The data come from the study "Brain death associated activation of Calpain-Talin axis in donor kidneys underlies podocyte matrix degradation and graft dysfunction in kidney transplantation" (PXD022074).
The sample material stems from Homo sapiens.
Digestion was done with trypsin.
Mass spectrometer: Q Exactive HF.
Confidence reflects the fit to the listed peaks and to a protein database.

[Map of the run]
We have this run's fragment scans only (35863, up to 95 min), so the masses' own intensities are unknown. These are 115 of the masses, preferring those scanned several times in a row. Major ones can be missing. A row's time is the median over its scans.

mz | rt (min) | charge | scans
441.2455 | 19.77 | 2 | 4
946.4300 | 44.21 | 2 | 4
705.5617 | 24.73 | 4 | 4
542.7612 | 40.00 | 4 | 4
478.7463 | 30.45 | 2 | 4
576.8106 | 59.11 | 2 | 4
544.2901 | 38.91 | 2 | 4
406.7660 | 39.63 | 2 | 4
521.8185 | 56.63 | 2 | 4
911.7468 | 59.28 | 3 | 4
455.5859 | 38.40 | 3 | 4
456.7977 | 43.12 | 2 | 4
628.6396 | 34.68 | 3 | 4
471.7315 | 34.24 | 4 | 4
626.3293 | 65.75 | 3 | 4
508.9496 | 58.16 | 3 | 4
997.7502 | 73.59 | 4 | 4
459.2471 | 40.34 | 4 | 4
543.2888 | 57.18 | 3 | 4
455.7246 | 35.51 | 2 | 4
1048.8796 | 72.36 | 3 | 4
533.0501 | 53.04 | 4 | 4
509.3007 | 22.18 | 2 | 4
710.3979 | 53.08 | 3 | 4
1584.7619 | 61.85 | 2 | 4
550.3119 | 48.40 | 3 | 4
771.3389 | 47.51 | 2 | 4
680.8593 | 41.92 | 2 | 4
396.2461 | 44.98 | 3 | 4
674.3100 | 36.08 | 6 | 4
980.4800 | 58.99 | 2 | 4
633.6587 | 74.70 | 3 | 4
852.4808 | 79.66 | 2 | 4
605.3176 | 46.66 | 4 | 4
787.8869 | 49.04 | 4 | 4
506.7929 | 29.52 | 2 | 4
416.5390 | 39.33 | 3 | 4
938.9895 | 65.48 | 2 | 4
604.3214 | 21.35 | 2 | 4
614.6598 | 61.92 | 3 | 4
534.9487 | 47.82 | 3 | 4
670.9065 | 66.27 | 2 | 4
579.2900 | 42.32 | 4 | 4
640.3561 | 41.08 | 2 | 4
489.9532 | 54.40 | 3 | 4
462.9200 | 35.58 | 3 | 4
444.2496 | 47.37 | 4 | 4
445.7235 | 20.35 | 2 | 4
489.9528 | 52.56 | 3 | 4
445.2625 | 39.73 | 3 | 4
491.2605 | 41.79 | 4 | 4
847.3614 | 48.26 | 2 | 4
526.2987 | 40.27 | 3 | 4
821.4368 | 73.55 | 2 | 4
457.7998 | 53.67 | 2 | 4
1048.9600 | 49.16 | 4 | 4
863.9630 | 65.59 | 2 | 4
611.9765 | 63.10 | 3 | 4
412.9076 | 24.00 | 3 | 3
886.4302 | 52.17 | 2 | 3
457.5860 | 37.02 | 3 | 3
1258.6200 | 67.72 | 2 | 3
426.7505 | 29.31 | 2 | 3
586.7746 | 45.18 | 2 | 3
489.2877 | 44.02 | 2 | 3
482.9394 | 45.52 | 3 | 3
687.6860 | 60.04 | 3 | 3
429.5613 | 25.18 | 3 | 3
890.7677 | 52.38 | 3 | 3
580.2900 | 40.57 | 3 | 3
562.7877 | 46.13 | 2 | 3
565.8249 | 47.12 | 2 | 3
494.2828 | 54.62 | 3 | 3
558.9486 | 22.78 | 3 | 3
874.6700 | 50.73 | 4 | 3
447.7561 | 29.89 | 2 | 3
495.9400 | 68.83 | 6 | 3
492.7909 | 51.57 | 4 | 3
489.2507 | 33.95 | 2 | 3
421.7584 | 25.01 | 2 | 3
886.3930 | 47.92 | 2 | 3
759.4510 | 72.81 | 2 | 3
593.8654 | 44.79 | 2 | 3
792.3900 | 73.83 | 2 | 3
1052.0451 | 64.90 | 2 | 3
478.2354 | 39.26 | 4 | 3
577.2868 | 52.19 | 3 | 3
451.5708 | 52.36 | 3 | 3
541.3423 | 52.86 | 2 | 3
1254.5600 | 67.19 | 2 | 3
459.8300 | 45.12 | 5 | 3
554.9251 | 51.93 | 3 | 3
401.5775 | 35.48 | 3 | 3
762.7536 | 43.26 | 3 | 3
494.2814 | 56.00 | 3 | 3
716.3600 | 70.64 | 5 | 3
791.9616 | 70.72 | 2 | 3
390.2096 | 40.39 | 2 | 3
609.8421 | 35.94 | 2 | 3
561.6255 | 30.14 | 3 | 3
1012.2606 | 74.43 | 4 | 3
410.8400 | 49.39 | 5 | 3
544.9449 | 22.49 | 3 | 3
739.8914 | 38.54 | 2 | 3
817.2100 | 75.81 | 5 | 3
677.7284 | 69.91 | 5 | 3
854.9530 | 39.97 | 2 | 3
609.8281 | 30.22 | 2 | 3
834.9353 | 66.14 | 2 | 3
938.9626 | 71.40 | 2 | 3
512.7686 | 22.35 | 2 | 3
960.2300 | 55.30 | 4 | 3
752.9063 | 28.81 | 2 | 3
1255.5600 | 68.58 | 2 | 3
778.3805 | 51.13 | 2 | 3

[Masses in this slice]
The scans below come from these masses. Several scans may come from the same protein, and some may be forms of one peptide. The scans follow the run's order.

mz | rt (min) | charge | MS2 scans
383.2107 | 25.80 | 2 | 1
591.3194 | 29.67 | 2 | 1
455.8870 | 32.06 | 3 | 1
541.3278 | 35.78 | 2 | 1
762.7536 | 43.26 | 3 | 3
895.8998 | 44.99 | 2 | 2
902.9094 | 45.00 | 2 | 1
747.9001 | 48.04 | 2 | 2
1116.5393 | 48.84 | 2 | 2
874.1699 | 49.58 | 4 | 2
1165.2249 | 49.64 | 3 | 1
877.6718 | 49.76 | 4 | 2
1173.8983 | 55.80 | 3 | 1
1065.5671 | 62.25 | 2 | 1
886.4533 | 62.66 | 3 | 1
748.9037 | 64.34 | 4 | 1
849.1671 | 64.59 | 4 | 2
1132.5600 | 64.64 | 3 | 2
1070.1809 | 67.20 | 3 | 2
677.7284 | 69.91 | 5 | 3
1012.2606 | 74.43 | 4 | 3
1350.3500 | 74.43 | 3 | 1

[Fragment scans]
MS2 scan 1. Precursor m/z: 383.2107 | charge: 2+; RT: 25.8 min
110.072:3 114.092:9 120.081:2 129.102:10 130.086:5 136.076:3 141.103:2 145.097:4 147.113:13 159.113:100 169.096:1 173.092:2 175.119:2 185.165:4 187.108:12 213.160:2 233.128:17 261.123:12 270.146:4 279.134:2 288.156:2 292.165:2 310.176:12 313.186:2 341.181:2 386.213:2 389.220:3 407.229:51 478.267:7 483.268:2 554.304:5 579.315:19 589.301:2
What it could be:
1) SVTAPYK, probability 0.99
Protein: Acyl-coenzyme A synthetase ACSM2A, mitochondrial (ACSM2A, Q08AH3) (or a close relative)
Interpreted peaks:
m/z 129.102: y1-H2O
m/z 130.086: y1-NH3
m/z 136.076: imm Y
m/z 145.097: internal TA-CO
m/z 147.113: y1
m/z 159.113: a2
m/z 169.096: b2-H2O
m/z 173.092: internal TA
m/z 187.108: b2
m/z 233.128: internal PY-CO
m/z 261.123: internal PY
m/z 270.146: b3-H2O
m/z 288.156: b3
m/z 292.165: y2-H2O
m/z 310.176: y2
m/z 341.181: b4-H2O
m/z 389.220: y3-H2O
m/z 407.229: y3
m/z 478.267: y4
m/z 579.315: y5

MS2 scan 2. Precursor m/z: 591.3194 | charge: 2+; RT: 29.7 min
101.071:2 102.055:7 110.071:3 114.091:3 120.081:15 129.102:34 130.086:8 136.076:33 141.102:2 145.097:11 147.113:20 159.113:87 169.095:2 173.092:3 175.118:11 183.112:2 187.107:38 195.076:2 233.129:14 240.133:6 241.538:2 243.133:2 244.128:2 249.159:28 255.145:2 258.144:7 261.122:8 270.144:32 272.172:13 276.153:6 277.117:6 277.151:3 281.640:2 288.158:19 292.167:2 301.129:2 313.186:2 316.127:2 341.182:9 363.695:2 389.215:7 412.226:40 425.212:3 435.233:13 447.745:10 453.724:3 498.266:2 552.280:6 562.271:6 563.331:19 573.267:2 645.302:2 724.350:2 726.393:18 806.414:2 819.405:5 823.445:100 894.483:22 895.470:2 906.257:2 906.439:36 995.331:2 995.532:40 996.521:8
Compared with scan 1, the neutral mass is about 416.22 Da heavier. The peaks in common include scan 1's b2 and b3. Moved by the same mass: scan 1's y1 to 563.331 (y4 here), y2 to 726.393 (y5 here), y3 to 823.445 (y6 here), y4 to 894.483 (y7 here), y5 to 995.532 (y8 here).
What it could be:
1) SVTAPYKYPR, probability 0.99
Protein: Acyl-coenzyme A synthetase ACSM2A, mitochondrial (ACSM2A, Q08AH3) (or a close relative)
Interpreted peaks:
m/z 136.076: imm Y
m/z 145.097: internal TA-CO
m/z 159.113: a2
m/z 169.095: b2-H2O
m/z 173.092: internal TA
m/z 175.118: y1
m/z 187.107: b2
m/z 233.129: internal PY-CO
m/z 255.145: y2-NH3
m/z 261.122: internal PY
m/z 270.144: b3-H2O
m/z 272.172: y2
m/z 288.158: b3
m/z 292.167: internal YK
m/z 341.182: b4-H2O
m/z 363.695: y5++
m/z 389.215: internal PYK
m/z 412.226: y6++
m/z 435.233: y3
m/z 447.745: y7++
m/z 498.266: y8++
m/z 552.280: internal PYKY
m/z 563.331: y4
m/z 726.393: y5
m/z 806.414: y6-NH3
m/z 823.445: y6
m/z 894.483: y7
m/z 995.532: y8
Probable co-eluting peptide: YISGSIHYSR (2+), giving y3 425.212, y4 562.271, y7 819.405, y8 906.439

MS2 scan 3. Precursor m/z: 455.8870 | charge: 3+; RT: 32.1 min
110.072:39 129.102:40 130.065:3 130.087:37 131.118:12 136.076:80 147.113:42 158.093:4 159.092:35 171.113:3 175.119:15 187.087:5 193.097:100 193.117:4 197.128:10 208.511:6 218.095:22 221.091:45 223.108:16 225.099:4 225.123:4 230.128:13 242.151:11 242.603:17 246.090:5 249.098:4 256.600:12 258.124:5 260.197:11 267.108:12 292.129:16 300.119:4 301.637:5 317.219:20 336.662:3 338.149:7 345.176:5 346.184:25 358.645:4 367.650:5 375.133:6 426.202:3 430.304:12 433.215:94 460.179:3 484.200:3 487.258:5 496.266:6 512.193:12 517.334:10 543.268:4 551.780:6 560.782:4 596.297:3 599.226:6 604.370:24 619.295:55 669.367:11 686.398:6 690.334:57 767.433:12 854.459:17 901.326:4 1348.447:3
What it could be:
1) [Carbamyl]-MAEHSYSSLGLK, probability 0.85
Protein: Acyl-coenzyme A synthetase ACSM2A, mitochondrial (ACSM2A, Q08AH3) (or a close relative)
Interpreted peaks:
m/z 110.072: imm H
m/z 129.102: y1-H2O
m/z 130.087: y1-NH3
m/z 136.076: imm Y
m/z 147.113: y1
m/z 218.095: a2
m/z 246.090: b2
m/z 256.600: b4++
m/z 260.197: y2
m/z 300.119: b5++
m/z 317.219: y3
m/z 338.149: internal AEH
m/z 345.176: internal SSLG
m/z 375.133: b3
m/z 430.304: y4
m/z 484.200: a4
m/z 487.258: y9-H2O++
m/z 496.266: y9++
m/z 512.193: b4
m/z 517.334: y5
m/z 551.780: y10-H2O++
m/z 560.782: y10++
m/z 596.297: y11++
m/z 599.226: b5
m/z 604.370: y6
m/z 767.433: y7
m/z 854.459: y8

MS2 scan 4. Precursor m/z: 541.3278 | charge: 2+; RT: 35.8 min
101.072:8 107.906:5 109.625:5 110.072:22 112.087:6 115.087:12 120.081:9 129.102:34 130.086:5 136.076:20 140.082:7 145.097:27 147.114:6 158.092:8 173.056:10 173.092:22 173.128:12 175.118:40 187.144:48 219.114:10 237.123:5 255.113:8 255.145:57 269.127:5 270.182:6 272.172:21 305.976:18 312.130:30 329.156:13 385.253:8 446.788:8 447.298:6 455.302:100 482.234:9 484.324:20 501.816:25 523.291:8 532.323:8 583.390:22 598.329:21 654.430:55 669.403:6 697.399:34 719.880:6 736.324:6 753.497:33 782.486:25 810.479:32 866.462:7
What it could be:
1) GDRVAVVLPR, probability 0.99
Protein: Acyl-coenzyme A synthetase ACSM2A, mitochondrial (ACSM2A, Q08AH3)
Interpreted peaks:
m/z 112.087: imm R-NH3
m/z 158.092: y1-NH3
m/z 173.056: b2
m/z 175.118: y1
m/z 255.145: y2-NH3
m/z 270.182: internal VAV
m/z 272.172: y2
m/z 312.130: b3-NH3
m/z 329.156: b3
m/z 385.253: y3
m/z 446.788: y8-NH3++
m/z 455.302: y8++
m/z 482.234: b5-NH3
m/z 484.324: y4
m/z 532.323: parent-H2O++
m/z 583.390: y5
m/z 598.329: b6
m/z 654.430: y6
m/z 669.403: a7
m/z 697.399: b7
m/z 753.497: y7
m/z 782.486: a8
m/z 810.479: b8

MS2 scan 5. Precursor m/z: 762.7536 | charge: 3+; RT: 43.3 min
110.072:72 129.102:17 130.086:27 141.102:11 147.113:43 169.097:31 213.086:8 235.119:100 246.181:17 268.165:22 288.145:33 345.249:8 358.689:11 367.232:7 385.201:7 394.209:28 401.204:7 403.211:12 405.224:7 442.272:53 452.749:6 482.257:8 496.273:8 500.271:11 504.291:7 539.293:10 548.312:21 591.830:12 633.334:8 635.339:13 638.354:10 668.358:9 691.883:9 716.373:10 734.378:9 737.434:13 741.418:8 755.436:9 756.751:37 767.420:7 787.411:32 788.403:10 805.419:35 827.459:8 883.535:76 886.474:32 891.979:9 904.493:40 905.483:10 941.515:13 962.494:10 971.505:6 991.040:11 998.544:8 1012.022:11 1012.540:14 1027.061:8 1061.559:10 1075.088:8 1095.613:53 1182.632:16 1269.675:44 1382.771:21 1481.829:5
What it could be:
1) HPAVVETAVISSPDPVRGEVVK, probability 0.99
Protein: Acyl-coenzyme A synthetase ACSM2A, mitochondrial (ACSM2A, Q08AH3) (or a close relative)
Interpreted peaks:
m/z 110.072: imm H
m/z 129.102: y1-H2O
m/z 130.086: y1-NH3
m/z 141.102: internal PA-CO
m/z 147.113: y1
m/z 169.097: internal PA
m/z 213.086: internal PD
m/z 235.119: b2
m/z 246.181: y2
m/z 268.165: internal PAV
m/z 288.145: b3-H2O
m/z 345.249: y3
m/z 358.689: b7-H2O++
m/z 367.232: internal PAVV
m/z 394.209: b8-H2O++
m/z 401.204: internal VETA
m/z 403.211: b8++
m/z 405.224: b4
m/z 442.272: y8++
m/z 452.749: b9++
m/z 496.273: internal PAVVE
m/z 504.291: b5
m/z 539.293: internal PVRGE
m/z 548.312: y10++
m/z 591.830: y11++
m/z 633.334: b6
m/z 635.339: y12++
m/z 691.883: y13++
m/z 716.373: b7-H2O
m/z 734.378: b7
m/z 741.418: y14++
m/z 756.751: parent-H2O+++
m/z 787.411: b8-H2O
m/z 805.419: b8
m/z 827.459: y16++
m/z 883.535: y8
m/z 886.474: b9-H2O
m/z 891.979: y17++
m/z 904.493: b9
m/z 941.515: y18++
m/z 962.494: b19-H2O++
m/z 971.505: b19++
m/z 991.040: y19++
m/z 1012.022: b20-H2O++
m/z 1061.559: b21-H2O++
m/z 1075.088: y21++
m/z 1095.613: y10
m/z 1182.632: y11
m/z 1269.675: y12
m/z 1382.771: y13
m/z 1481.829: y14

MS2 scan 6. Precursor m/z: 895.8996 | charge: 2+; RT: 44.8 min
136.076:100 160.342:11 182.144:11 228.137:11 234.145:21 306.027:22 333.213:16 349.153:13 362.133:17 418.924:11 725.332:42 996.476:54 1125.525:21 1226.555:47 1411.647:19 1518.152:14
What it could be:
1) ESYGQTETGLTC[Carbamidomethyl]MVSK, probability 0.90
Protein: Acyl-coenzyme A synthetase ACSM2A, mitochondrial (ACSM2A, Q08AH3)
Interpreted peaks:
m/z 136.076: imm Y
m/z 234.145: y2
m/z 333.213: y3
m/z 349.153: internal YGQ
m/z 362.133: b3-H2O
m/z 725.332: y6
m/z 996.476: y9
m/z 1125.525: y10
m/z 1226.555: y11
m/z 1411.647: y13

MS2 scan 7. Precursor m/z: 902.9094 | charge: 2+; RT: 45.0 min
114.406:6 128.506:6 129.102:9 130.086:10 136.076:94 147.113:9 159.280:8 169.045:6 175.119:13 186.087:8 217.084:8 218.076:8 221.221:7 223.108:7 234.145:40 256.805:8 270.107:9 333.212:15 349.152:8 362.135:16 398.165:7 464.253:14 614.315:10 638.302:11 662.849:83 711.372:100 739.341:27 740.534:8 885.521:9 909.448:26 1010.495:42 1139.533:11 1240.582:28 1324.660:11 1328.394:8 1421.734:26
Compared with scan 6, this peptide measures about 14.02 Da heavier. Recurring here: that scan's y2 and y3. Moved by the same mass: scan 6's y6 to 739.341, y9 to 1010.495, y10 to 1139.533, y11 to 1240.582.
What it could be:
1) ESYGQTETGLTC[Propionamide]MVSK, probability 0.90
Protein: Acyl-coenzyme A synthetase ACSM2A, mitochondrial (ACSM2A, Q08AH3)
Interpreted peaks:
m/z 129.102: y1-H2O
m/z 130.086: y1-NH3
m/z 136.076: imm Y
m/z 147.113: y1
m/z 186.087: internal GQ
m/z 217.084: b2
m/z 234.145: y2
m/z 333.212: y3
m/z 349.152: internal YGQ
m/z 362.135: b3-H2O
m/z 464.253: y4
m/z 638.302: y5
m/z 739.341: y6
m/z 909.448: y8
m/z 1010.495: y9
m/z 1139.533: y10
m/z 1240.582: y11

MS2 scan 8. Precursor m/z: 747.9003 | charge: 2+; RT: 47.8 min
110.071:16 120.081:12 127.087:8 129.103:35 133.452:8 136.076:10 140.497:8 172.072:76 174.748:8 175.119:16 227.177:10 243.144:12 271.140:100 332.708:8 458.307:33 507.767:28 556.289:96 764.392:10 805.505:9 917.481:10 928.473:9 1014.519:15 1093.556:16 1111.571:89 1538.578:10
What it could be:
1) GNVLPPGTEGDIGIR, probability 0.99
Protein: Acyl-coenzyme A synthetase ACSM2A, mitochondrial (ACSM2A, Q08AH3) (or a close relative)
Interpreted peaks:
m/z 172.072: b2
m/z 175.119: y1
m/z 243.144: a3
m/z 271.140: b3
m/z 458.307: y4
m/z 507.767: y10++
m/z 556.289: y11++
m/z 1014.519: y10
m/z 1093.556: y11-H2O
m/z 1111.571: y11

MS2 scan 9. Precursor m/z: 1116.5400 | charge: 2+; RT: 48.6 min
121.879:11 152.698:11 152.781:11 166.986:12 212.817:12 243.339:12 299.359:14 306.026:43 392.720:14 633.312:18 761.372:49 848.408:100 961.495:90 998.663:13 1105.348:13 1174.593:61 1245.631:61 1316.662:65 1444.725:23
What it could be:
1) ELSENSQQAANVLSGAC[Carbamidomethyl]GLQR, probability 0.90
Protein: Acyl-coenzyme A synthetase ACSM2A, mitochondrial (ACSM2A, Q08AH3)
Interpreted peaks:
m/z 633.312: y5
m/z 761.372: y7
m/z 848.408: y8
m/z 961.495: y9
m/z 1174.593: y11
m/z 1245.631: y12
m/z 1316.662: y13
m/z 1444.725: y14

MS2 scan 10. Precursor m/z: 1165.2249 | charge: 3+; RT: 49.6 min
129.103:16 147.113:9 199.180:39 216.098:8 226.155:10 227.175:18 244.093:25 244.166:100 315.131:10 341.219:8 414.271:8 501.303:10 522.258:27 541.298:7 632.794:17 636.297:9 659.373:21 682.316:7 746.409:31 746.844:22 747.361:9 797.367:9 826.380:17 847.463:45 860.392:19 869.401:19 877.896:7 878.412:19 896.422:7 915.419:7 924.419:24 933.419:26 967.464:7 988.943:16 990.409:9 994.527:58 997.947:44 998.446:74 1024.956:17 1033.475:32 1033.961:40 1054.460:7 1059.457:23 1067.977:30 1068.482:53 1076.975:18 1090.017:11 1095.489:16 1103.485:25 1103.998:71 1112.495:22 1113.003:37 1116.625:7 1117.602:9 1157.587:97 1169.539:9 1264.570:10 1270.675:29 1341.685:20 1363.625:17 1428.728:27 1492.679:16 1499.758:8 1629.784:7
What it could be:
1) LLNEASTTHHC[Carbamidomethyl]VETGSQEASAIYFTSGTSGLPK, probability 0.99
Protein: Acyl-coenzyme A synthetase ACSM2A, mitochondrial (ACSM2A, Q08AH3) (or a close relative)
Interpreted peaks:
m/z 129.103: y1-H2O
m/z 147.113: y1
m/z 199.180: a2
m/z 216.098: internal SQ
m/z 226.155: y2-H2O
m/z 227.175: b2
m/z 244.093: internal NE
m/z 244.166: y2
m/z 315.131: internal NEA
m/z 341.219: b3
m/z 414.271: y4
m/z 501.303: y5
m/z 541.298: b5
m/z 632.794: b11++
m/z 659.373: y7
m/z 682.316: b12++
m/z 746.409: y8
m/z 746.844: b13++
m/z 797.367: b14++
m/z 847.463: y9
m/z 860.392: b16-H2O++
m/z 869.401: b16++
m/z 924.419: b17-H2O++
m/z 933.419: b17++
m/z 988.943: b18-H2O++
m/z 994.527: y10
m/z 997.947: b18++
m/z 998.446: b18++ 13C
m/z 1024.956: b19-NH3++
m/z 1033.475: b19++
m/z 1067.977: b20-H2O++
m/z 1068.482: b20-NH3++
m/z 1076.975: b20++
m/z 1103.485: b21-H2O++
m/z 1103.998: b21-NH3++
m/z 1112.495: b21++
m/z 1113.003: b21++ 13C
m/z 1157.587: y11
m/z 1264.570: b11
m/z 1270.675: y12
m/z 1341.685: y13
m/z 1363.625: b12
m/z 1428.728: y14
m/z 1492.679: b13
m/z 1499.758: y15

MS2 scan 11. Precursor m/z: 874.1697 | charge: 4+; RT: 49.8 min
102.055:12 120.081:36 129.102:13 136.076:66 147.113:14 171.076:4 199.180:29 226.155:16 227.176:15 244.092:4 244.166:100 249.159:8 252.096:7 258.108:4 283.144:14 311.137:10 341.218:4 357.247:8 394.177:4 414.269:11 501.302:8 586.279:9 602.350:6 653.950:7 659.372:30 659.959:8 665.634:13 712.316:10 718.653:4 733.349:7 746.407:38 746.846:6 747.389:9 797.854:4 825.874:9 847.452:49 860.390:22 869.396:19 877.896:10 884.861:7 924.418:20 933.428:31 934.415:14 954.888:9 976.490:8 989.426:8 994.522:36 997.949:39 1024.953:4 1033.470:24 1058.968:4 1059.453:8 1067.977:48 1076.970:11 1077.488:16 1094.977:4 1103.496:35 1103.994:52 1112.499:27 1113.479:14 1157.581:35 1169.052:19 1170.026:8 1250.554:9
The same neutral mass as scan 10, in a different charge state and at about the same time. Shared peaks include that scan's y2, y4, y5, y7, y8, y9, y10 and y11.
What it could be:
1) LLNEASTTHHC[Carbamidomethyl]VETGSQEASAIYFTSGTSGLPK, probability 0.99
Protein: Acyl-coenzyme A synthetase ACSM2A, mitochondrial (ACSM2A, Q08AH3) (or a close relative)
Interpreted peaks:
m/z 102.055: imm E
m/z 120.081: imm F
m/z 129.102: y1-H2O
m/z 136.076: imm Y
m/z 147.113: y1
m/z 199.180: a2
m/z 226.155: y2-H2O
m/z 227.176: b2
m/z 244.092: internal NE
m/z 244.166: y2
m/z 258.108: internal QE
m/z 283.144: internal YF-CO
m/z 311.137: internal YF
m/z 341.218: b3
m/z 357.247: y3
m/z 414.269: y4
m/z 501.302: y5
m/z 602.350: y6
m/z 659.372: y7
m/z 665.634: b18+++
m/z 746.407: y8
m/z 746.846: b13++
m/z 825.874: b15++
m/z 847.452: y9
m/z 860.390: b16-H2O++
m/z 869.396: b16++
m/z 924.418: b17-H2O++
m/z 933.428: b17++
m/z 989.426: b18-NH3++
m/z 994.522: y10
m/z 997.949: b18++
m/z 1024.953: b19-NH3++
m/z 1033.470: b19++
m/z 1067.977: b20-H2O++
m/z 1076.970: b20++
m/z 1103.496: b21-H2O++
m/z 1103.994: b21-NH3++
m/z 1112.499: b21++
m/z 1157.581: y11
m/z 1169.052: b22++

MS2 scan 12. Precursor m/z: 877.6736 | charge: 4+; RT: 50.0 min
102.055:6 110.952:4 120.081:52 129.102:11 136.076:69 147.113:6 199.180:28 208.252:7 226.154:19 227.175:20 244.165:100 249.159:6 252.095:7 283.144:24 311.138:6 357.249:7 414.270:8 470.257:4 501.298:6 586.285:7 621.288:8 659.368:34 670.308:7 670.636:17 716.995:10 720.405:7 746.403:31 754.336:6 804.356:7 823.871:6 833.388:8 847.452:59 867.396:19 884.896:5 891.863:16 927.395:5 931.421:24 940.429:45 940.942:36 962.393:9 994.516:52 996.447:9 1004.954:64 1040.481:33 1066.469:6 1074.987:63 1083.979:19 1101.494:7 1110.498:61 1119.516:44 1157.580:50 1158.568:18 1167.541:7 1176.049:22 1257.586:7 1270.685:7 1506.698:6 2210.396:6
Relative to scan 10, the neutral mass is about 14.01 Da heavier. The peaks in common include that scan's y4, y5, y7, y8, y9, y10, y11 and y12. Moved by the same mass, divided by the ion's charge: that scan's b13 to 1506.698, b17++ to 940.429, b18++ to 1004.954, b19++ to 1040.481, b20++ to 1083.979.
What it could be:
1) LLNEASTTHHC[Carbamidomethyl]VE[Methyl]TGSQEASAIYFTSGTSGLPK, probability 0.60
2) LLNE[Methyl]ASTTHHC[Carbamidomethyl]VETGSQEASAIYFTSGTSGLPK, probability 0.15
The site of the modification is ambiguous.
Protein: Acyl-coenzyme A synthetase ACSM2A, mitochondrial (ACSM2A, Q08AH3) (or a close relative), if the peptide is right
Interpreted peaks (top candidate):
m/z 102.055: imm E
m/z 120.081: imm F
m/z 129.102: y1-H2O
m/z 136.076: imm Y
m/z 147.113: y1
m/z 199.180: a2
m/z 226.154: y2-H2O
m/z 227.175: b2
m/z 244.165: y2
m/z 283.144: internal YF-CO
m/z 311.138: internal YF
m/z 357.249: y3
m/z 414.270: y4
m/z 470.257: b4
m/z 501.298: y5
m/z 659.368: y7
m/z 670.308: b18+++
m/z 746.403: y8
m/z 823.871: b15-H2O++
m/z 847.452: y9
m/z 867.396: b16-H2O++
m/z 931.421: b17-H2O++
m/z 940.429: b17++
m/z 994.516: y10
m/z 996.447: b18-NH3++
m/z 1004.954: b18++
m/z 1040.481: b19++
m/z 1074.987: b20-H2O++
m/z 1083.979: b20++
m/z 1110.498: b21-H2O++
m/z 1119.516: b21++
m/z 1157.580: y11
m/z 1167.541: b22-NH3++
m/z 1176.049: b22++
m/z 1257.586: b23++
m/z 1270.685: y12
m/z 1506.698: b13

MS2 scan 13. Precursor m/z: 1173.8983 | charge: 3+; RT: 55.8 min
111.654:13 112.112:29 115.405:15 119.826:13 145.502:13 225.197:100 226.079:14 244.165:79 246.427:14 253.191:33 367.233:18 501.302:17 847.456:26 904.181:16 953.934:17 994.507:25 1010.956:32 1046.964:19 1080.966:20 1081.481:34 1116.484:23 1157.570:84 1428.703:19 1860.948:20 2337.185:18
What it could be:
1) [Delta:H(2)C(2)]-LLNEASTTHHC[Carbamidomethyl]VETGSQEASAIYFTSGTSGLPK, probability 0.35
Protein: Acyl-coenzyme A synthetase ACSM2A, mitochondrial (ACSM2A, Q08AH3) (or a close relative), if the peptide is right
Interpreted peaks:
m/z 112.112: a1
m/z 225.197: a2
m/z 244.165: y2
m/z 253.191: b2
m/z 367.233: b3
m/z 501.302: y5
m/z 847.456: y9
m/z 994.507: y10
m/z 1010.956: b18++
m/z 1081.481: b20-NH3++
m/z 1157.570: y11

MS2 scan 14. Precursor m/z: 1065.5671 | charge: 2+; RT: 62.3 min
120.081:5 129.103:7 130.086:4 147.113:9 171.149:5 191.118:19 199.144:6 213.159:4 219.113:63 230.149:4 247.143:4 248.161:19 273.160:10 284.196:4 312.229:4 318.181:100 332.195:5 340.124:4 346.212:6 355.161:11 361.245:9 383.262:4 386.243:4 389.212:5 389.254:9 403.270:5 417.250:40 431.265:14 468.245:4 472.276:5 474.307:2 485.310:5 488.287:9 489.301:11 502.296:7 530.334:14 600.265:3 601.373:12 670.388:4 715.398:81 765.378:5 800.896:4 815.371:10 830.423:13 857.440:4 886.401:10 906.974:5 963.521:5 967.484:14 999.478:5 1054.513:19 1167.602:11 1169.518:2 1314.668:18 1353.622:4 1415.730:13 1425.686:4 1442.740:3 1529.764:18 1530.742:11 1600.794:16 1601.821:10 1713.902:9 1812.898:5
What it could be:
1) AFVVLASQFLSHDPEQLTK, probability 0.99
Protein: Acyl-coenzyme A synthetase ACSM2A, mitochondrial (ACSM2A, Q08AH3)
Interpreted peaks:
m/z 120.081: imm F
m/z 129.103: y1-H2O
m/z 130.086: y1-NH3
m/z 147.113: y1
m/z 171.149: internal VV-CO
m/z 191.118: a2
m/z 199.144: internal VV
m/z 213.159: internal VL
m/z 219.113: b2
m/z 230.149: y2-H2O
m/z 247.143: internal FV
m/z 248.161: y2
m/z 284.196: internal VLA
m/z 312.229: internal VVL
m/z 318.181: b3
m/z 340.124: internal SHD
m/z 346.212: internal FVV
m/z 355.161: internal PEQ
m/z 361.245: y3
m/z 383.262: internal VVLA
m/z 389.254: a4
m/z 417.250: b4
m/z 468.245: internal PEQL
m/z 472.276: y4-NH3
m/z 489.301: y4
m/z 530.334: b5
m/z 601.373: b6
m/z 670.388: b7-H2O
m/z 715.398: y6
m/z 765.378: y13++
m/z 800.896: y14++
m/z 830.423: y7
m/z 857.440: y15++
m/z 906.974: y16++
m/z 963.521: b9
m/z 967.484: y8
m/z 1054.513: y9
m/z 1167.602: y10
m/z 1314.668: y11
m/z 1415.730: b13
m/z 1425.686: y12-NH3
m/z 1442.740: y12
m/z 1529.764: y13
m/z 1600.794: y14
m/z 1713.902: y15

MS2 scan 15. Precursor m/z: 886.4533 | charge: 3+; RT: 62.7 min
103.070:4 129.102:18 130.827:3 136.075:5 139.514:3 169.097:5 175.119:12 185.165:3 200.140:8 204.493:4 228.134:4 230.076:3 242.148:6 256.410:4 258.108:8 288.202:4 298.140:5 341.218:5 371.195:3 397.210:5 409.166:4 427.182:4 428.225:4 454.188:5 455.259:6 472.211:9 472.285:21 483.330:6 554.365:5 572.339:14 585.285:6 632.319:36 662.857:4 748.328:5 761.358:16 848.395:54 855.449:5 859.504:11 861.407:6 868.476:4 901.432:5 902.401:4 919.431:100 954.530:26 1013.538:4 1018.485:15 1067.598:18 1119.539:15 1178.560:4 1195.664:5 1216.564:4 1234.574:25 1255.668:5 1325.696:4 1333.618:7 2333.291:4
What it could be:
1) AKAIVAGDEVIQEVDTVASEC[Carbamidomethyl]PSLR, probability 0.99
Protein: Acyl-coenzyme A synthetase ACSM2A, mitochondrial (ACSM2A, Q08AH3) (or a close relative)
Interpreted peaks:
m/z 175.119: y1
m/z 200.140: b2
m/z 228.134: y4-NH3++
m/z 242.148: internal IQ
m/z 258.108: internal QE
m/z 288.202: y2
m/z 341.218: internal VIQ
m/z 428.225: b9++
m/z 455.259: y4-NH3
m/z 472.285: y4
m/z 483.330: b5
m/z 554.365: b6
m/z 632.319: y5
m/z 662.857: b13++
m/z 761.358: y6
m/z 848.395: y7
m/z 855.449: b9
m/z 901.432: y8-H2O
m/z 902.401: y8-NH3
m/z 919.431: y8
m/z 954.530: b10
m/z 1013.538: b20++
m/z 1018.485: y9
m/z 1067.598: b11
m/z 1119.539: y10
m/z 1195.664: b12
m/z 1216.564: y11-H2O
m/z 1234.574: y11
m/z 1333.618: y12

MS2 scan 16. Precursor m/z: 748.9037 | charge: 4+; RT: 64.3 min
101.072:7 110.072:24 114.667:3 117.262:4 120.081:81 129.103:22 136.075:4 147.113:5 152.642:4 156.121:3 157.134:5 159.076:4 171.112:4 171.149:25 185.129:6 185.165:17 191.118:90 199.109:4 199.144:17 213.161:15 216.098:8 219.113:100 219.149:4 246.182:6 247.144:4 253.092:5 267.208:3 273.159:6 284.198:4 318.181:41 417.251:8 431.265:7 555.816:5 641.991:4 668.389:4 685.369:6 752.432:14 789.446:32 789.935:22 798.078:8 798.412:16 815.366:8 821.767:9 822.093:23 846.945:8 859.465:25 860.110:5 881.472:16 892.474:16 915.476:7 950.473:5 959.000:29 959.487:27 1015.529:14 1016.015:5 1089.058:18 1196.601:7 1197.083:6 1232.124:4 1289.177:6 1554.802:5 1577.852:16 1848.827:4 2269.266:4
Relative to scan 14, the neutral mass is about 862.47 Da heavier. Shared peaks include that scan's b2, b3, b4 and y1. Moved by the same mass, divided by the ion's charge: that scan's y6 to 1577.852 (y13 here), y13++ to 1196.601 (y20++ here), y14++ to 1232.124 (y21++ here).
What it could be:
1) AFVVLASQFLSHDPEQLTKELQQHVK, probability 0.99
Protein: Acyl-coenzyme A synthetase ACSM2A, mitochondrial (ACSM2A, Q08AH3)
Interpreted peaks:
m/z 101.072: imm Q
m/z 110.072: imm H
m/z 120.081: imm F
m/z 129.103: y1-H2O
m/z 147.113: y1
m/z 157.134: internal LA-CO
m/z 159.076: internal AS
m/z 171.149: internal VV-CO
m/z 185.129: internal LA
m/z 185.165: internal VL-CO
m/z 191.118: a2
m/z 199.144: internal VV
m/z 213.161: internal VL
m/z 216.098: internal SQ
m/z 219.113: b2
m/z 219.149: internal FV-CO
m/z 246.182: y2
m/z 247.144: internal FV
m/z 253.092: internal HD
m/z 284.198: internal VLA
m/z 318.181: b3
m/z 417.251: b4
m/z 555.816: y9++
m/z 752.432: y6
m/z 789.446: y13++
m/z 798.078: y20+++
m/z 798.412: y20+++ 13C
m/z 821.767: y21+++
m/z 846.945: y14++
m/z 859.465: y22+++
m/z 881.472: y7
m/z 892.474: y23+++
m/z 915.476: y15++
m/z 950.473: y16-NH3++
m/z 959.000: y16++
m/z 1015.529: y17++
m/z 1089.058: y18++
m/z 1196.601: y20++
m/z 1232.124: y21++
m/z 1577.852: y13

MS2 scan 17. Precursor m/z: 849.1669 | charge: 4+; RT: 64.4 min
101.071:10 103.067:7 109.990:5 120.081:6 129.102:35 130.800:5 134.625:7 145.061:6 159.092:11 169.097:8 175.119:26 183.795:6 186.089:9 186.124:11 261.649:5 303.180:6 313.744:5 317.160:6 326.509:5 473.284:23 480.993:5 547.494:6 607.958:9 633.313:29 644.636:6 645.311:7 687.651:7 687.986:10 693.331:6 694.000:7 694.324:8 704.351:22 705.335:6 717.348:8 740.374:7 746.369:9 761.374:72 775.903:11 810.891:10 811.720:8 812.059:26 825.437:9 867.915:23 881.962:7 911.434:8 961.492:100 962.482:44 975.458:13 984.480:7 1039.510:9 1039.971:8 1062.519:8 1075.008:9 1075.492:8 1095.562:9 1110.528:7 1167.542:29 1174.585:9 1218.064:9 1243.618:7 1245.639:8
Relative to scan 9, the neutral mass is about 1161.57 Da heavier. Shared peaks include that scan's y5, y7, y9, y11 and y12.
What it could be:
1) GKELMWNFRELSENSQQAANVLSGAC[Carbamidomethyl]GLQR, probability 0.98
Protein: Acyl-coenzyme A synthetase ACSM2A, mitochondrial (ACSM2A, Q08AH3)
Interpreted peaks:
m/z 101.071: imm Q
m/z 120.081: imm F
m/z 145.061: internal SG
m/z 159.092: imm W
m/z 169.097: b2-NH3
m/z 175.119: y1
m/z 186.089: internal AN
m/z 186.124: b2
m/z 303.180: y2
m/z 317.160: y5++
m/z 473.284: y4
m/z 607.958: b15+++
m/z 633.313: y5
m/z 693.331: b17+++
m/z 704.351: y6
m/z 746.369: b12++
m/z 761.374: y7
m/z 810.891: b13++
m/z 811.720: b21+++
m/z 867.915: b14++
m/z 911.434: b15++
m/z 961.492: y9
m/z 975.458: b16++
m/z 1075.008: b18++
m/z 1110.528: b19++
m/z 1167.542: b20++
m/z 1174.585: y11
m/z 1245.639: y12

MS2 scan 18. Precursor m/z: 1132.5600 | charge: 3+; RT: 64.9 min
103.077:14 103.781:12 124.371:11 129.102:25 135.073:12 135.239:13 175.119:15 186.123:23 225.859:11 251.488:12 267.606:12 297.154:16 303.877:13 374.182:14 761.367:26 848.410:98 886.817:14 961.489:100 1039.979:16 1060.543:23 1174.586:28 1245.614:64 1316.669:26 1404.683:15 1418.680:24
What it could be:
1) GKELMWNFRELSEN[Deamidated]SQQAANVLSGAC[Carbamidomethyl]GLQR isolated at M+1, probability 0.45
2) GKELMWNFRELSENSQQAANVLSGAC[Carbamidomethyl]GLQR isolated at M+2, probability 0.10
3) GKELMWN[Deamidated]FRELSENSQQAANVLSGAC[Carbamidomethyl]GLQR isolated at M+1, probability 0.10
4) GKELMWNFRELSENSQ[Deamidated]QAANVLSGAC[Carbamidomethyl]GLQR isolated at M+1, probability 0.10
Deamidation and a 13C precursor both add about 1 Da.
Protein: Acyl-coenzyme A synthetase ACSM2A, mitochondrial (ACSM2A, Q08AH3), if the peptide is right
Interpreted peaks (top candidate):
m/z 175.119: y1
m/z 186.123: b2
m/z 297.154: b3-H2O
m/z 761.367: y7
m/z 848.410: y8
m/z 961.489: y9
m/z 1039.979: b17++
m/z 1060.543: y10
m/z 1174.586: y11
m/z 1245.614: y12
m/z 1316.669: y13
m/z 1404.683: b11
m/z 1418.680: y25++

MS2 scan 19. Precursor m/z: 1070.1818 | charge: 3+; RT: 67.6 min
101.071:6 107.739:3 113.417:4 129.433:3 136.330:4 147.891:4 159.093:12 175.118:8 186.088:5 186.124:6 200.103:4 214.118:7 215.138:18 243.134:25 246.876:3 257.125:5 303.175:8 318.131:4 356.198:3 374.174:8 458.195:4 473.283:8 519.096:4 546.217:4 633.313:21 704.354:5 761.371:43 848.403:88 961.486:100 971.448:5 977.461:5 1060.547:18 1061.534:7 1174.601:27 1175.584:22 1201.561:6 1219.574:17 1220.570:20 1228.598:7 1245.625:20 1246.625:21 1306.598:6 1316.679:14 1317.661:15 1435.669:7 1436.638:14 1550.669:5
Relative to scan 17, this peptide measures about 185.11 Da lighter. Shared peaks include scan 17's y2, y4, y5, y6, y7, y9, y11 and y12.
What it could be:
1) ELMWNFRELSENSQQAANVLSGAC[Carbamidomethyl]GLQR, probability 0.99
Protein: Acyl-coenzyme A synthetase ACSM2A, mitochondrial (ACSM2A, Q08AH3)
Interpreted peaks:
m/z 101.071: imm Q
m/z 159.093: imm W
m/z 175.118: y1
m/z 186.088: internal AN
m/z 186.124: internal NV-CO
m/z 200.103: internal QA
m/z 214.118: internal NV
m/z 215.138: a2
m/z 243.134: b2
m/z 257.125: internal QQ
m/z 303.175: y2
m/z 374.174: b3
m/z 458.195: internal NSQQ
m/z 473.283: y4
m/z 633.313: y5
m/z 704.354: y6
m/z 761.371: y7
m/z 848.403: y8
m/z 961.486: y9
m/z 977.461: b7
m/z 1060.547: y10
m/z 1174.601: y11
m/z 1219.574: b9
m/z 1220.570: b9 13C
m/z 1228.598: y12-NH3
m/z 1245.625: y12
m/z 1246.625: y12 13C
m/z 1316.679: y13
m/z 1435.669: b11

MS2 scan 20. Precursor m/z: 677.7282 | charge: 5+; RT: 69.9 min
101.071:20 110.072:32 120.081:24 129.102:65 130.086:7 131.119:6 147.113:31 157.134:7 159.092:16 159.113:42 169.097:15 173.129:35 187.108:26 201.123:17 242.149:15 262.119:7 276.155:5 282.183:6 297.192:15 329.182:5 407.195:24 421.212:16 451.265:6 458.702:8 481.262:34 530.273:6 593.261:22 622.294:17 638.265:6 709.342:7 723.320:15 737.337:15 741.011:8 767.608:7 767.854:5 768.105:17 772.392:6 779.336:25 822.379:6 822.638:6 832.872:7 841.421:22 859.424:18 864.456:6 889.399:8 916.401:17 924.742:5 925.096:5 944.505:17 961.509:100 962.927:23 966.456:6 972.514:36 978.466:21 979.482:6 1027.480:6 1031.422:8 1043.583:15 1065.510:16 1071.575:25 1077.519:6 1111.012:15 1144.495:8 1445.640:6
What it could be:
1) VSLQWGHQEVPAKFNFASDVLDHWADMEK, probability 0.99
Protein: Acyl-coenzyme A synthetase ACSM2A, mitochondrial (ACSM2A, Q08AH3) (or a close relative)
Interpreted peaks:
m/z 101.071: imm Q
m/z 110.072: imm H
m/z 120.081: imm F
m/z 129.102: y1-H2O
m/z 130.086: y1-NH3
m/z 147.113: y1
m/z 159.092: imm W
m/z 159.113: a2
m/z 169.097: b2-H2O
m/z 173.129: internal SL-CO
m/z 187.108: b2
m/z 201.123: internal SL
m/z 242.149: internal LQ
m/z 262.119: internal FN
m/z 276.155: y2
m/z 282.183: b3-H2O
m/z 297.192: internal PAK
m/z 329.182: internal SLQ
m/z 407.195: y3
m/z 458.702: y7++
m/z 593.261: y5
m/z 622.294: y10++
m/z 723.320: y12++
m/z 741.011: y19+++
m/z 779.336: y6
m/z 889.399: y15++
m/z 916.401: y7
m/z 962.927: y16++
m/z 1031.422: y8
m/z 1065.510: b9
m/z 1111.012: y19++
m/z 1144.495: y9
m/z 1445.640: y12

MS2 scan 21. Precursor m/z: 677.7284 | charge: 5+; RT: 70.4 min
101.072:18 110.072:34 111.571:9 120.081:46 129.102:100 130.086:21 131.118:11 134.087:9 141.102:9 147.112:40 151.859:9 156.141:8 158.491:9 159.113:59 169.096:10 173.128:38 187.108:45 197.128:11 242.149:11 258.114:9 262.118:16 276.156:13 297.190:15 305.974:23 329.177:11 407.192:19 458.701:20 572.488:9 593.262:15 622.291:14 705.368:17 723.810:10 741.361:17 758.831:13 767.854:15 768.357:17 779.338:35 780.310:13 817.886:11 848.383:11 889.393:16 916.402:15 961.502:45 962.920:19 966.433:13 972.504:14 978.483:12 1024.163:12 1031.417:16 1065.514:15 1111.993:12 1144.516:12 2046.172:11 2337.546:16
The same precursor as scan 20 and at about the same time. Shared peaks include that scan's y6, y7, y7++, y8, y9, y10++, y15++ and y16++.
What it could be:
1) VSLQWGHQEVPAKFNFASDVLDHWADMEK, probability 0.99
Protein: Acyl-coenzyme A synthetase ACSM2A, mitochondrial (ACSM2A, Q08AH3) (or a close relative)
Interpreted peaks:
m/z 101.072: imm Q
m/z 110.072: imm H
m/z 120.081: imm F
m/z 129.102: y1-H2O
m/z 130.086: y1-NH3
m/z 147.112: y1
m/z 159.113: a2
m/z 169.096: b2-H2O
m/z 187.108: b2
m/z 197.128: internal VP
m/z 242.149: internal LQ
m/z 262.118: internal FN
m/z 276.156: y2
m/z 297.190: internal PAK
m/z 407.192: y3
m/z 458.701: y7++
m/z 593.262: y5
m/z 622.291: y10++
m/z 705.368: internal PAKFNF
m/z 758.831: y13++
m/z 779.338: y6
m/z 889.393: y15++
m/z 916.402: y7
m/z 961.502: b17-H2O++
m/z 962.920: y16++
m/z 1031.417: y8
m/z 1065.514: b9
m/z 1144.516: y9

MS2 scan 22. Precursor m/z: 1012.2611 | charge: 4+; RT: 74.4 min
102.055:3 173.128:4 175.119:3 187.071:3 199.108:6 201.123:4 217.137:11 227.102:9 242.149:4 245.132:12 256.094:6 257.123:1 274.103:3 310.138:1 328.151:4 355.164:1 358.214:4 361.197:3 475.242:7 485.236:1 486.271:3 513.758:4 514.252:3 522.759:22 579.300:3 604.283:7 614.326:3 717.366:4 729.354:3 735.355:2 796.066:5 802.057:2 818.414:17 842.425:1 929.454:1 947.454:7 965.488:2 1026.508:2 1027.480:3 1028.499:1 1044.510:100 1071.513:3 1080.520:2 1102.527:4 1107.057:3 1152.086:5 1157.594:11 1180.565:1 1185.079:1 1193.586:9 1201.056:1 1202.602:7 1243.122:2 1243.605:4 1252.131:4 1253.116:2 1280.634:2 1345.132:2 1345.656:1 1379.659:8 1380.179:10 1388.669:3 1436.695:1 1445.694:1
What it could be:
1) MLLQQDLSSYKFPHLQNC[Carbamidomethyl]VTVGESLLPETLENWR, probability 0.99
Protein: Acyl-coenzyme A synthetase ACSM2A, mitochondrial (ACSM2A, Q08AH3)
Interpreted peaks:
m/z 102.055: imm E
m/z 173.128: internal LS-CO
m/z 175.119: y1
m/z 187.071: internal GE
m/z 199.108: internal PE-CO
m/z 201.123: internal LS
m/z 217.137: a2
m/z 227.102: internal PE
m/z 242.149: internal LQ
m/z 245.132: b2
m/z 256.094: internal GES-H2O
m/z 257.123: internal QQ
m/z 274.103: internal GES
m/z 310.138: internal PET-H2O
m/z 328.151: internal PET
m/z 358.214: b3
m/z 361.197: y2
m/z 475.242: y3
m/z 485.236: internal LQQD
m/z 486.271: b4
m/z 513.758: y8-H2O++
m/z 514.252: y8-NH3++
m/z 522.759: y8++
m/z 579.300: y9++
m/z 604.283: y4
m/z 614.326: b5
m/z 717.366: y5
m/z 729.354: b6
m/z 735.355: b18+++
m/z 802.057: b20+++
m/z 818.414: y6
m/z 929.454: y7-H2O
m/z 947.454: y7
m/z 965.488: b16++
m/z 1026.508: y8-H2O
m/z 1027.480: y8-NH3
m/z 1044.510: y8
m/z 1102.527: b18++
m/z 1157.594: y9
m/z 1193.586: b20-H2O++
m/z 1202.602: b20++
m/z 1243.122: b21-H2O++
m/z 1243.605: b21-NH3++
m/z 1252.131: b21++
m/z 1280.634: b22++
m/z 1379.659: b24-H2O++
m/z 1388.669: b24++
m/z 1436.695: b25-NH3++

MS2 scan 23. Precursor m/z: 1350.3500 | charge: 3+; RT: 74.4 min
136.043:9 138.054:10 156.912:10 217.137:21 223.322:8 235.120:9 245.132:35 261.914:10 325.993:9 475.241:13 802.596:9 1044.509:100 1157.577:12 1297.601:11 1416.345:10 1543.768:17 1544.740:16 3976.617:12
What it could be:
1) MLLQQDLSSYKFPHLQNC[Carbamidomethyl]VTVGESLLPETLENWR isolated at M+3, probability 0.50
2) MLLQQDLSSYKFPHLQN[Deamidated]C[Carbamidomethyl]VTVGESLLPETLENWR isolated at M+2, probability 0.05
Deamidation and a 13C precursor both add about 1 Da.
Protein: Acyl-coenzyme A synthetase ACSM2A, mitochondrial (ACSM2A, Q08AH3), if the peptide is right
Interpreted peaks (top candidate):
m/z 217.137: a2
m/z 235.120: internal PH
m/z 245.132: b2
m/z 475.241: y3
m/z 1044.509: y8
m/z 1157.577: y9
m/z 1543.768: y13

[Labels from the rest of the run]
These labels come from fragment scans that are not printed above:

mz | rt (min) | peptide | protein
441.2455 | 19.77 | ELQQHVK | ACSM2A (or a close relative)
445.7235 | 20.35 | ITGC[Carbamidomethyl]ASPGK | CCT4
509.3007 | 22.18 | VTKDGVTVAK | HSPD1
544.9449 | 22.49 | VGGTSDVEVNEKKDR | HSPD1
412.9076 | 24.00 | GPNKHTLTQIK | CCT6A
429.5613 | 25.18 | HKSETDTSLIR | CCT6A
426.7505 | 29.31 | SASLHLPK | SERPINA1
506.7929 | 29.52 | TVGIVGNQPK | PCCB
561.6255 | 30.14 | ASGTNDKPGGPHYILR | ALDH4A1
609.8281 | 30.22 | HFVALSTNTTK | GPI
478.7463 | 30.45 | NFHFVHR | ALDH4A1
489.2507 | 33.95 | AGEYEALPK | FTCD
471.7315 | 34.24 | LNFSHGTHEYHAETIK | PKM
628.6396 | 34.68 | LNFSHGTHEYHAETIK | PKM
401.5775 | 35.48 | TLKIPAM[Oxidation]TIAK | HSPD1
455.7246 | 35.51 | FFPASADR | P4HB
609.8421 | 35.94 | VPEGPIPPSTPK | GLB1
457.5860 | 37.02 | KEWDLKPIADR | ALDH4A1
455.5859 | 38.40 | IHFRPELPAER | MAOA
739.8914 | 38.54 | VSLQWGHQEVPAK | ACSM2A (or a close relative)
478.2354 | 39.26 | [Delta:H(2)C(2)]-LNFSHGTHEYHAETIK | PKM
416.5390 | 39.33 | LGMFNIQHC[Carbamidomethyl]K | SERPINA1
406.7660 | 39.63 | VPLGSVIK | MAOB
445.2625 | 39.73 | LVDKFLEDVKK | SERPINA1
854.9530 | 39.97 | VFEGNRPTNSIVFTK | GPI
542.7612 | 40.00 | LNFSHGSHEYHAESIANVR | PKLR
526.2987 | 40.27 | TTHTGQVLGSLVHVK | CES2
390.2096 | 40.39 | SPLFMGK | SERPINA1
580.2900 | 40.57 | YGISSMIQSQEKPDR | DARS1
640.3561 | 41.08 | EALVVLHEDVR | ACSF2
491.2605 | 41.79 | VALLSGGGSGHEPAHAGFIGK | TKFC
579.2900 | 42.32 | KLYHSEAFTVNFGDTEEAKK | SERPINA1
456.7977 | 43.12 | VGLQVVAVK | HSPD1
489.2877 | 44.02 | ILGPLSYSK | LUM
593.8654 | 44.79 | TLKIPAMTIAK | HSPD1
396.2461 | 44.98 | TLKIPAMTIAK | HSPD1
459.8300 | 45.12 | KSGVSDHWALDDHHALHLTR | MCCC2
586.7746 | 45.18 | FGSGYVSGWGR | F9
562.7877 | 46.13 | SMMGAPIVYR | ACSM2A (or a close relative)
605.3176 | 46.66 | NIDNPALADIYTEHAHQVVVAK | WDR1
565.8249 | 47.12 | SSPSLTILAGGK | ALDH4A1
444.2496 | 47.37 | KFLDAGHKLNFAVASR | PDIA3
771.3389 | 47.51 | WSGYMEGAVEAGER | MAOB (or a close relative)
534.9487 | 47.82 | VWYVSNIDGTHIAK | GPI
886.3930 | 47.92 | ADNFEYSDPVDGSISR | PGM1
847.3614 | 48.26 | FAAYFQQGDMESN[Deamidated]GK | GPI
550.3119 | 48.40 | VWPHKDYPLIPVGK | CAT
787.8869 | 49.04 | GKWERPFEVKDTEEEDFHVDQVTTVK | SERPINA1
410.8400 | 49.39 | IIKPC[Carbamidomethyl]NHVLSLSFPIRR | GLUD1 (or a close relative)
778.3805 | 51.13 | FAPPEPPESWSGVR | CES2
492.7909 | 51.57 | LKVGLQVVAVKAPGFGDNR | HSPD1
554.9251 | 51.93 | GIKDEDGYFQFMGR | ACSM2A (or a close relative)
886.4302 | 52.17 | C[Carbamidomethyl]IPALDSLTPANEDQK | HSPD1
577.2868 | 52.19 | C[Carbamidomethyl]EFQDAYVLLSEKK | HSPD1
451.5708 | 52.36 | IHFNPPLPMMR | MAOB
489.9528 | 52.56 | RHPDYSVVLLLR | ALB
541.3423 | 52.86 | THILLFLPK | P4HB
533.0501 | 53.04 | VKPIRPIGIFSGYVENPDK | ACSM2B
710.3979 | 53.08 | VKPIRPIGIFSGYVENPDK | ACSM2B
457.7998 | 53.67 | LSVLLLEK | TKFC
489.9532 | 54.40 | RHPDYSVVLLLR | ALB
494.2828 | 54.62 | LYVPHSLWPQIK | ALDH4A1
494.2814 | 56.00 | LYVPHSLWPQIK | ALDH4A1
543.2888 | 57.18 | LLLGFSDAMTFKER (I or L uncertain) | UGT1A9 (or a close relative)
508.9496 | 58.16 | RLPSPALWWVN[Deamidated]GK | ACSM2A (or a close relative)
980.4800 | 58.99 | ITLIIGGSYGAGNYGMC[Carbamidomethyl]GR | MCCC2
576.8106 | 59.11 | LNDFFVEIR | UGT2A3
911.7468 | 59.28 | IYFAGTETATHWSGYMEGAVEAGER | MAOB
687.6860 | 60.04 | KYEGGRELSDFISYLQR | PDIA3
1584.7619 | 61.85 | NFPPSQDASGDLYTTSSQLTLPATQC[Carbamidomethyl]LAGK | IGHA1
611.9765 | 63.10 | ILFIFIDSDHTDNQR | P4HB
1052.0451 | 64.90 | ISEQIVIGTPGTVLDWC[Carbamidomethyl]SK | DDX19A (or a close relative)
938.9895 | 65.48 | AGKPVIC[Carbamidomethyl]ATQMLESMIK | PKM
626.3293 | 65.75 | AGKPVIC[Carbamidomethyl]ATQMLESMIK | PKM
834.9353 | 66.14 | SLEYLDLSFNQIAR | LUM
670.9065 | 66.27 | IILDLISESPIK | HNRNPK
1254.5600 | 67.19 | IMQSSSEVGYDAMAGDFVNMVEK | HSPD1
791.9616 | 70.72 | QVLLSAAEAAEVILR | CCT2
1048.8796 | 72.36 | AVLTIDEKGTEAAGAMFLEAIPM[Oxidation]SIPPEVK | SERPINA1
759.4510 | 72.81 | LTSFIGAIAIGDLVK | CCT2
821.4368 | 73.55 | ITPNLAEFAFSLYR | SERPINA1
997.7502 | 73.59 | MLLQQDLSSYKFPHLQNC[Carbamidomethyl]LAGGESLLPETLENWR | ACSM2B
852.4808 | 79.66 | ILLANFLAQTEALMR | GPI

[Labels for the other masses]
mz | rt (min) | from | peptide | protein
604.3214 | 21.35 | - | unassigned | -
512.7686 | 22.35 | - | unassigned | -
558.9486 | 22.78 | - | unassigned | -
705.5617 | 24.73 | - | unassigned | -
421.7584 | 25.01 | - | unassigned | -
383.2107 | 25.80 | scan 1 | SVTAPYK | ACSM2A (or a close relative)
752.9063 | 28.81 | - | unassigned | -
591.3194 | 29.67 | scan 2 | SVTAPYKYPR | ACSM2A (or a close relative)
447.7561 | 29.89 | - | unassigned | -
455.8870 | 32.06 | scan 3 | [Carbamyl]-MAEHSYSSLGLK | ACSM2A (or a close relative)
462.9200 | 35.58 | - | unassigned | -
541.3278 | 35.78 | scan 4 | GDRVAVVLPR | ACSM2A
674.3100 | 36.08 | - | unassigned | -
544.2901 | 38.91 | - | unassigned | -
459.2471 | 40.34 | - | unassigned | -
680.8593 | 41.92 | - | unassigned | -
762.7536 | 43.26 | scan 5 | HPAVVETAVISSPDPVRGEVVK | ACSM2A (or a close relative)
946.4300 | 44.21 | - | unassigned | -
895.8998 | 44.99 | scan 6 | ESYGQTETGLTC[Carbamidomethyl]MVSK | ACSM2A
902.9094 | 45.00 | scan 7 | ESYGQTETGLTC[Propionamide]MVSK | ACSM2A
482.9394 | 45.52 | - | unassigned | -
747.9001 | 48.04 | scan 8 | GNVLPPGTEGDIGIR | ACSM2A (or a close relative)
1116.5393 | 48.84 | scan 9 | ELSENSQQAANVLSGAC[Carbamidomethyl]GLQR | ACSM2A
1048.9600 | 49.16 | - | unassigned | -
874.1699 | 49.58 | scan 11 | LLNEASTTHHC[Carbamidomethyl]VETGSQEASAIYFTSGTSGLPK | ACSM2A (or a close relative)
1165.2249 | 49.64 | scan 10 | LLNEASTTHHC[Carbamidomethyl]VETGSQEASAIYFTSGTSGLPK | ACSM2A (or a close relative)
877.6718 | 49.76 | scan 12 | LLNEASTTHHC[Carbamidomethyl]VE[Methyl]TGSQEASAIYFTSGTSGLPK (uncertain) | ACSM2A (or a close relative), if the peptide is right
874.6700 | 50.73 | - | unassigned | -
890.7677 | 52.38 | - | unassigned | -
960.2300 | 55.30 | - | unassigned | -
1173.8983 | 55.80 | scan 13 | [Delta:H(2)C(2)]-LLNEASTTHHC[Carbamidomethyl]VETGSQEASAIYFTSGTSGLPK (only a guess) | ACSM2A (or a close relative), if the peptide is right
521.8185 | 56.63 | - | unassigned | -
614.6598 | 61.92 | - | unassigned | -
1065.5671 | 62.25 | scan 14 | AFVVLASQFLSHDPEQLTK | ACSM2A
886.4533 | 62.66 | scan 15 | AKAIVAGDEVIQEVDTVASEC[Carbamidomethyl]PSLR | ACSM2A (or a close relative)
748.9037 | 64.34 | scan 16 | AFVVLASQFLSHDPEQLTKELQQHVK | ACSM2A
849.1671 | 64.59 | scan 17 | GKELMWNFRELSENSQQAANVLSGAC[Carbamidomethyl]GLQR | ACSM2A
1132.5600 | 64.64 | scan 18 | GKELMWNFRELSEN[Deamidated]SQQAANVLSGAC[Carbamidomethyl]GLQR isolated at M+1 (only a guess) | ACSM2A, if the peptide is right
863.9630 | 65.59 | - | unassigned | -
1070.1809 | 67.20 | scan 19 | ELMWNFRELSENSQQAANVLSGAC[Carbamidomethyl]GLQR | ACSM2A
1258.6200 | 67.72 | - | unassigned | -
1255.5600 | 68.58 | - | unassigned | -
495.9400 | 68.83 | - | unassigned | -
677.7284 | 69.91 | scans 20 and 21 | VSLQWGHQEVPAKFNFASDVLDHWADMEK | ACSM2A (or a close relative)
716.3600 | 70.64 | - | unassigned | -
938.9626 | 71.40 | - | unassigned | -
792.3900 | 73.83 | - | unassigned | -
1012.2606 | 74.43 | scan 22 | MLLQQDLSSYKFPHLQNC[Carbamidomethyl]VTVGESLLPETLENWR | ACSM2A
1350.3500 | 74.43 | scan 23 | MLLQQDLSSYKFPHLQNC[Carbamidomethyl]VTVGESLLPETLENWR isolated at M+3 (only a guess) | ACSM2A, if the peptide is right
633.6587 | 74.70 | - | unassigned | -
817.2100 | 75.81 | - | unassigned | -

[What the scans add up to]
- Scans 1, 2, 3, 4, 5, 6, 7, 8, 9, 10, 11, 14, 15, 16, 17, 19, 20, 21 and 22: 16 peptides of Acyl-coenzyme A synthetase ACSM2A, mitochondrial (ACSM2A, Q08AH3). These scans cover residues 31-59, 76-115, 154-178, 197-241, 317-350, 359-374, 399-413 and 485-542 of its 577 residues. 8 of the peptides could also come from a close relative. Scans 12, 13, 18 and 23 may belong here too.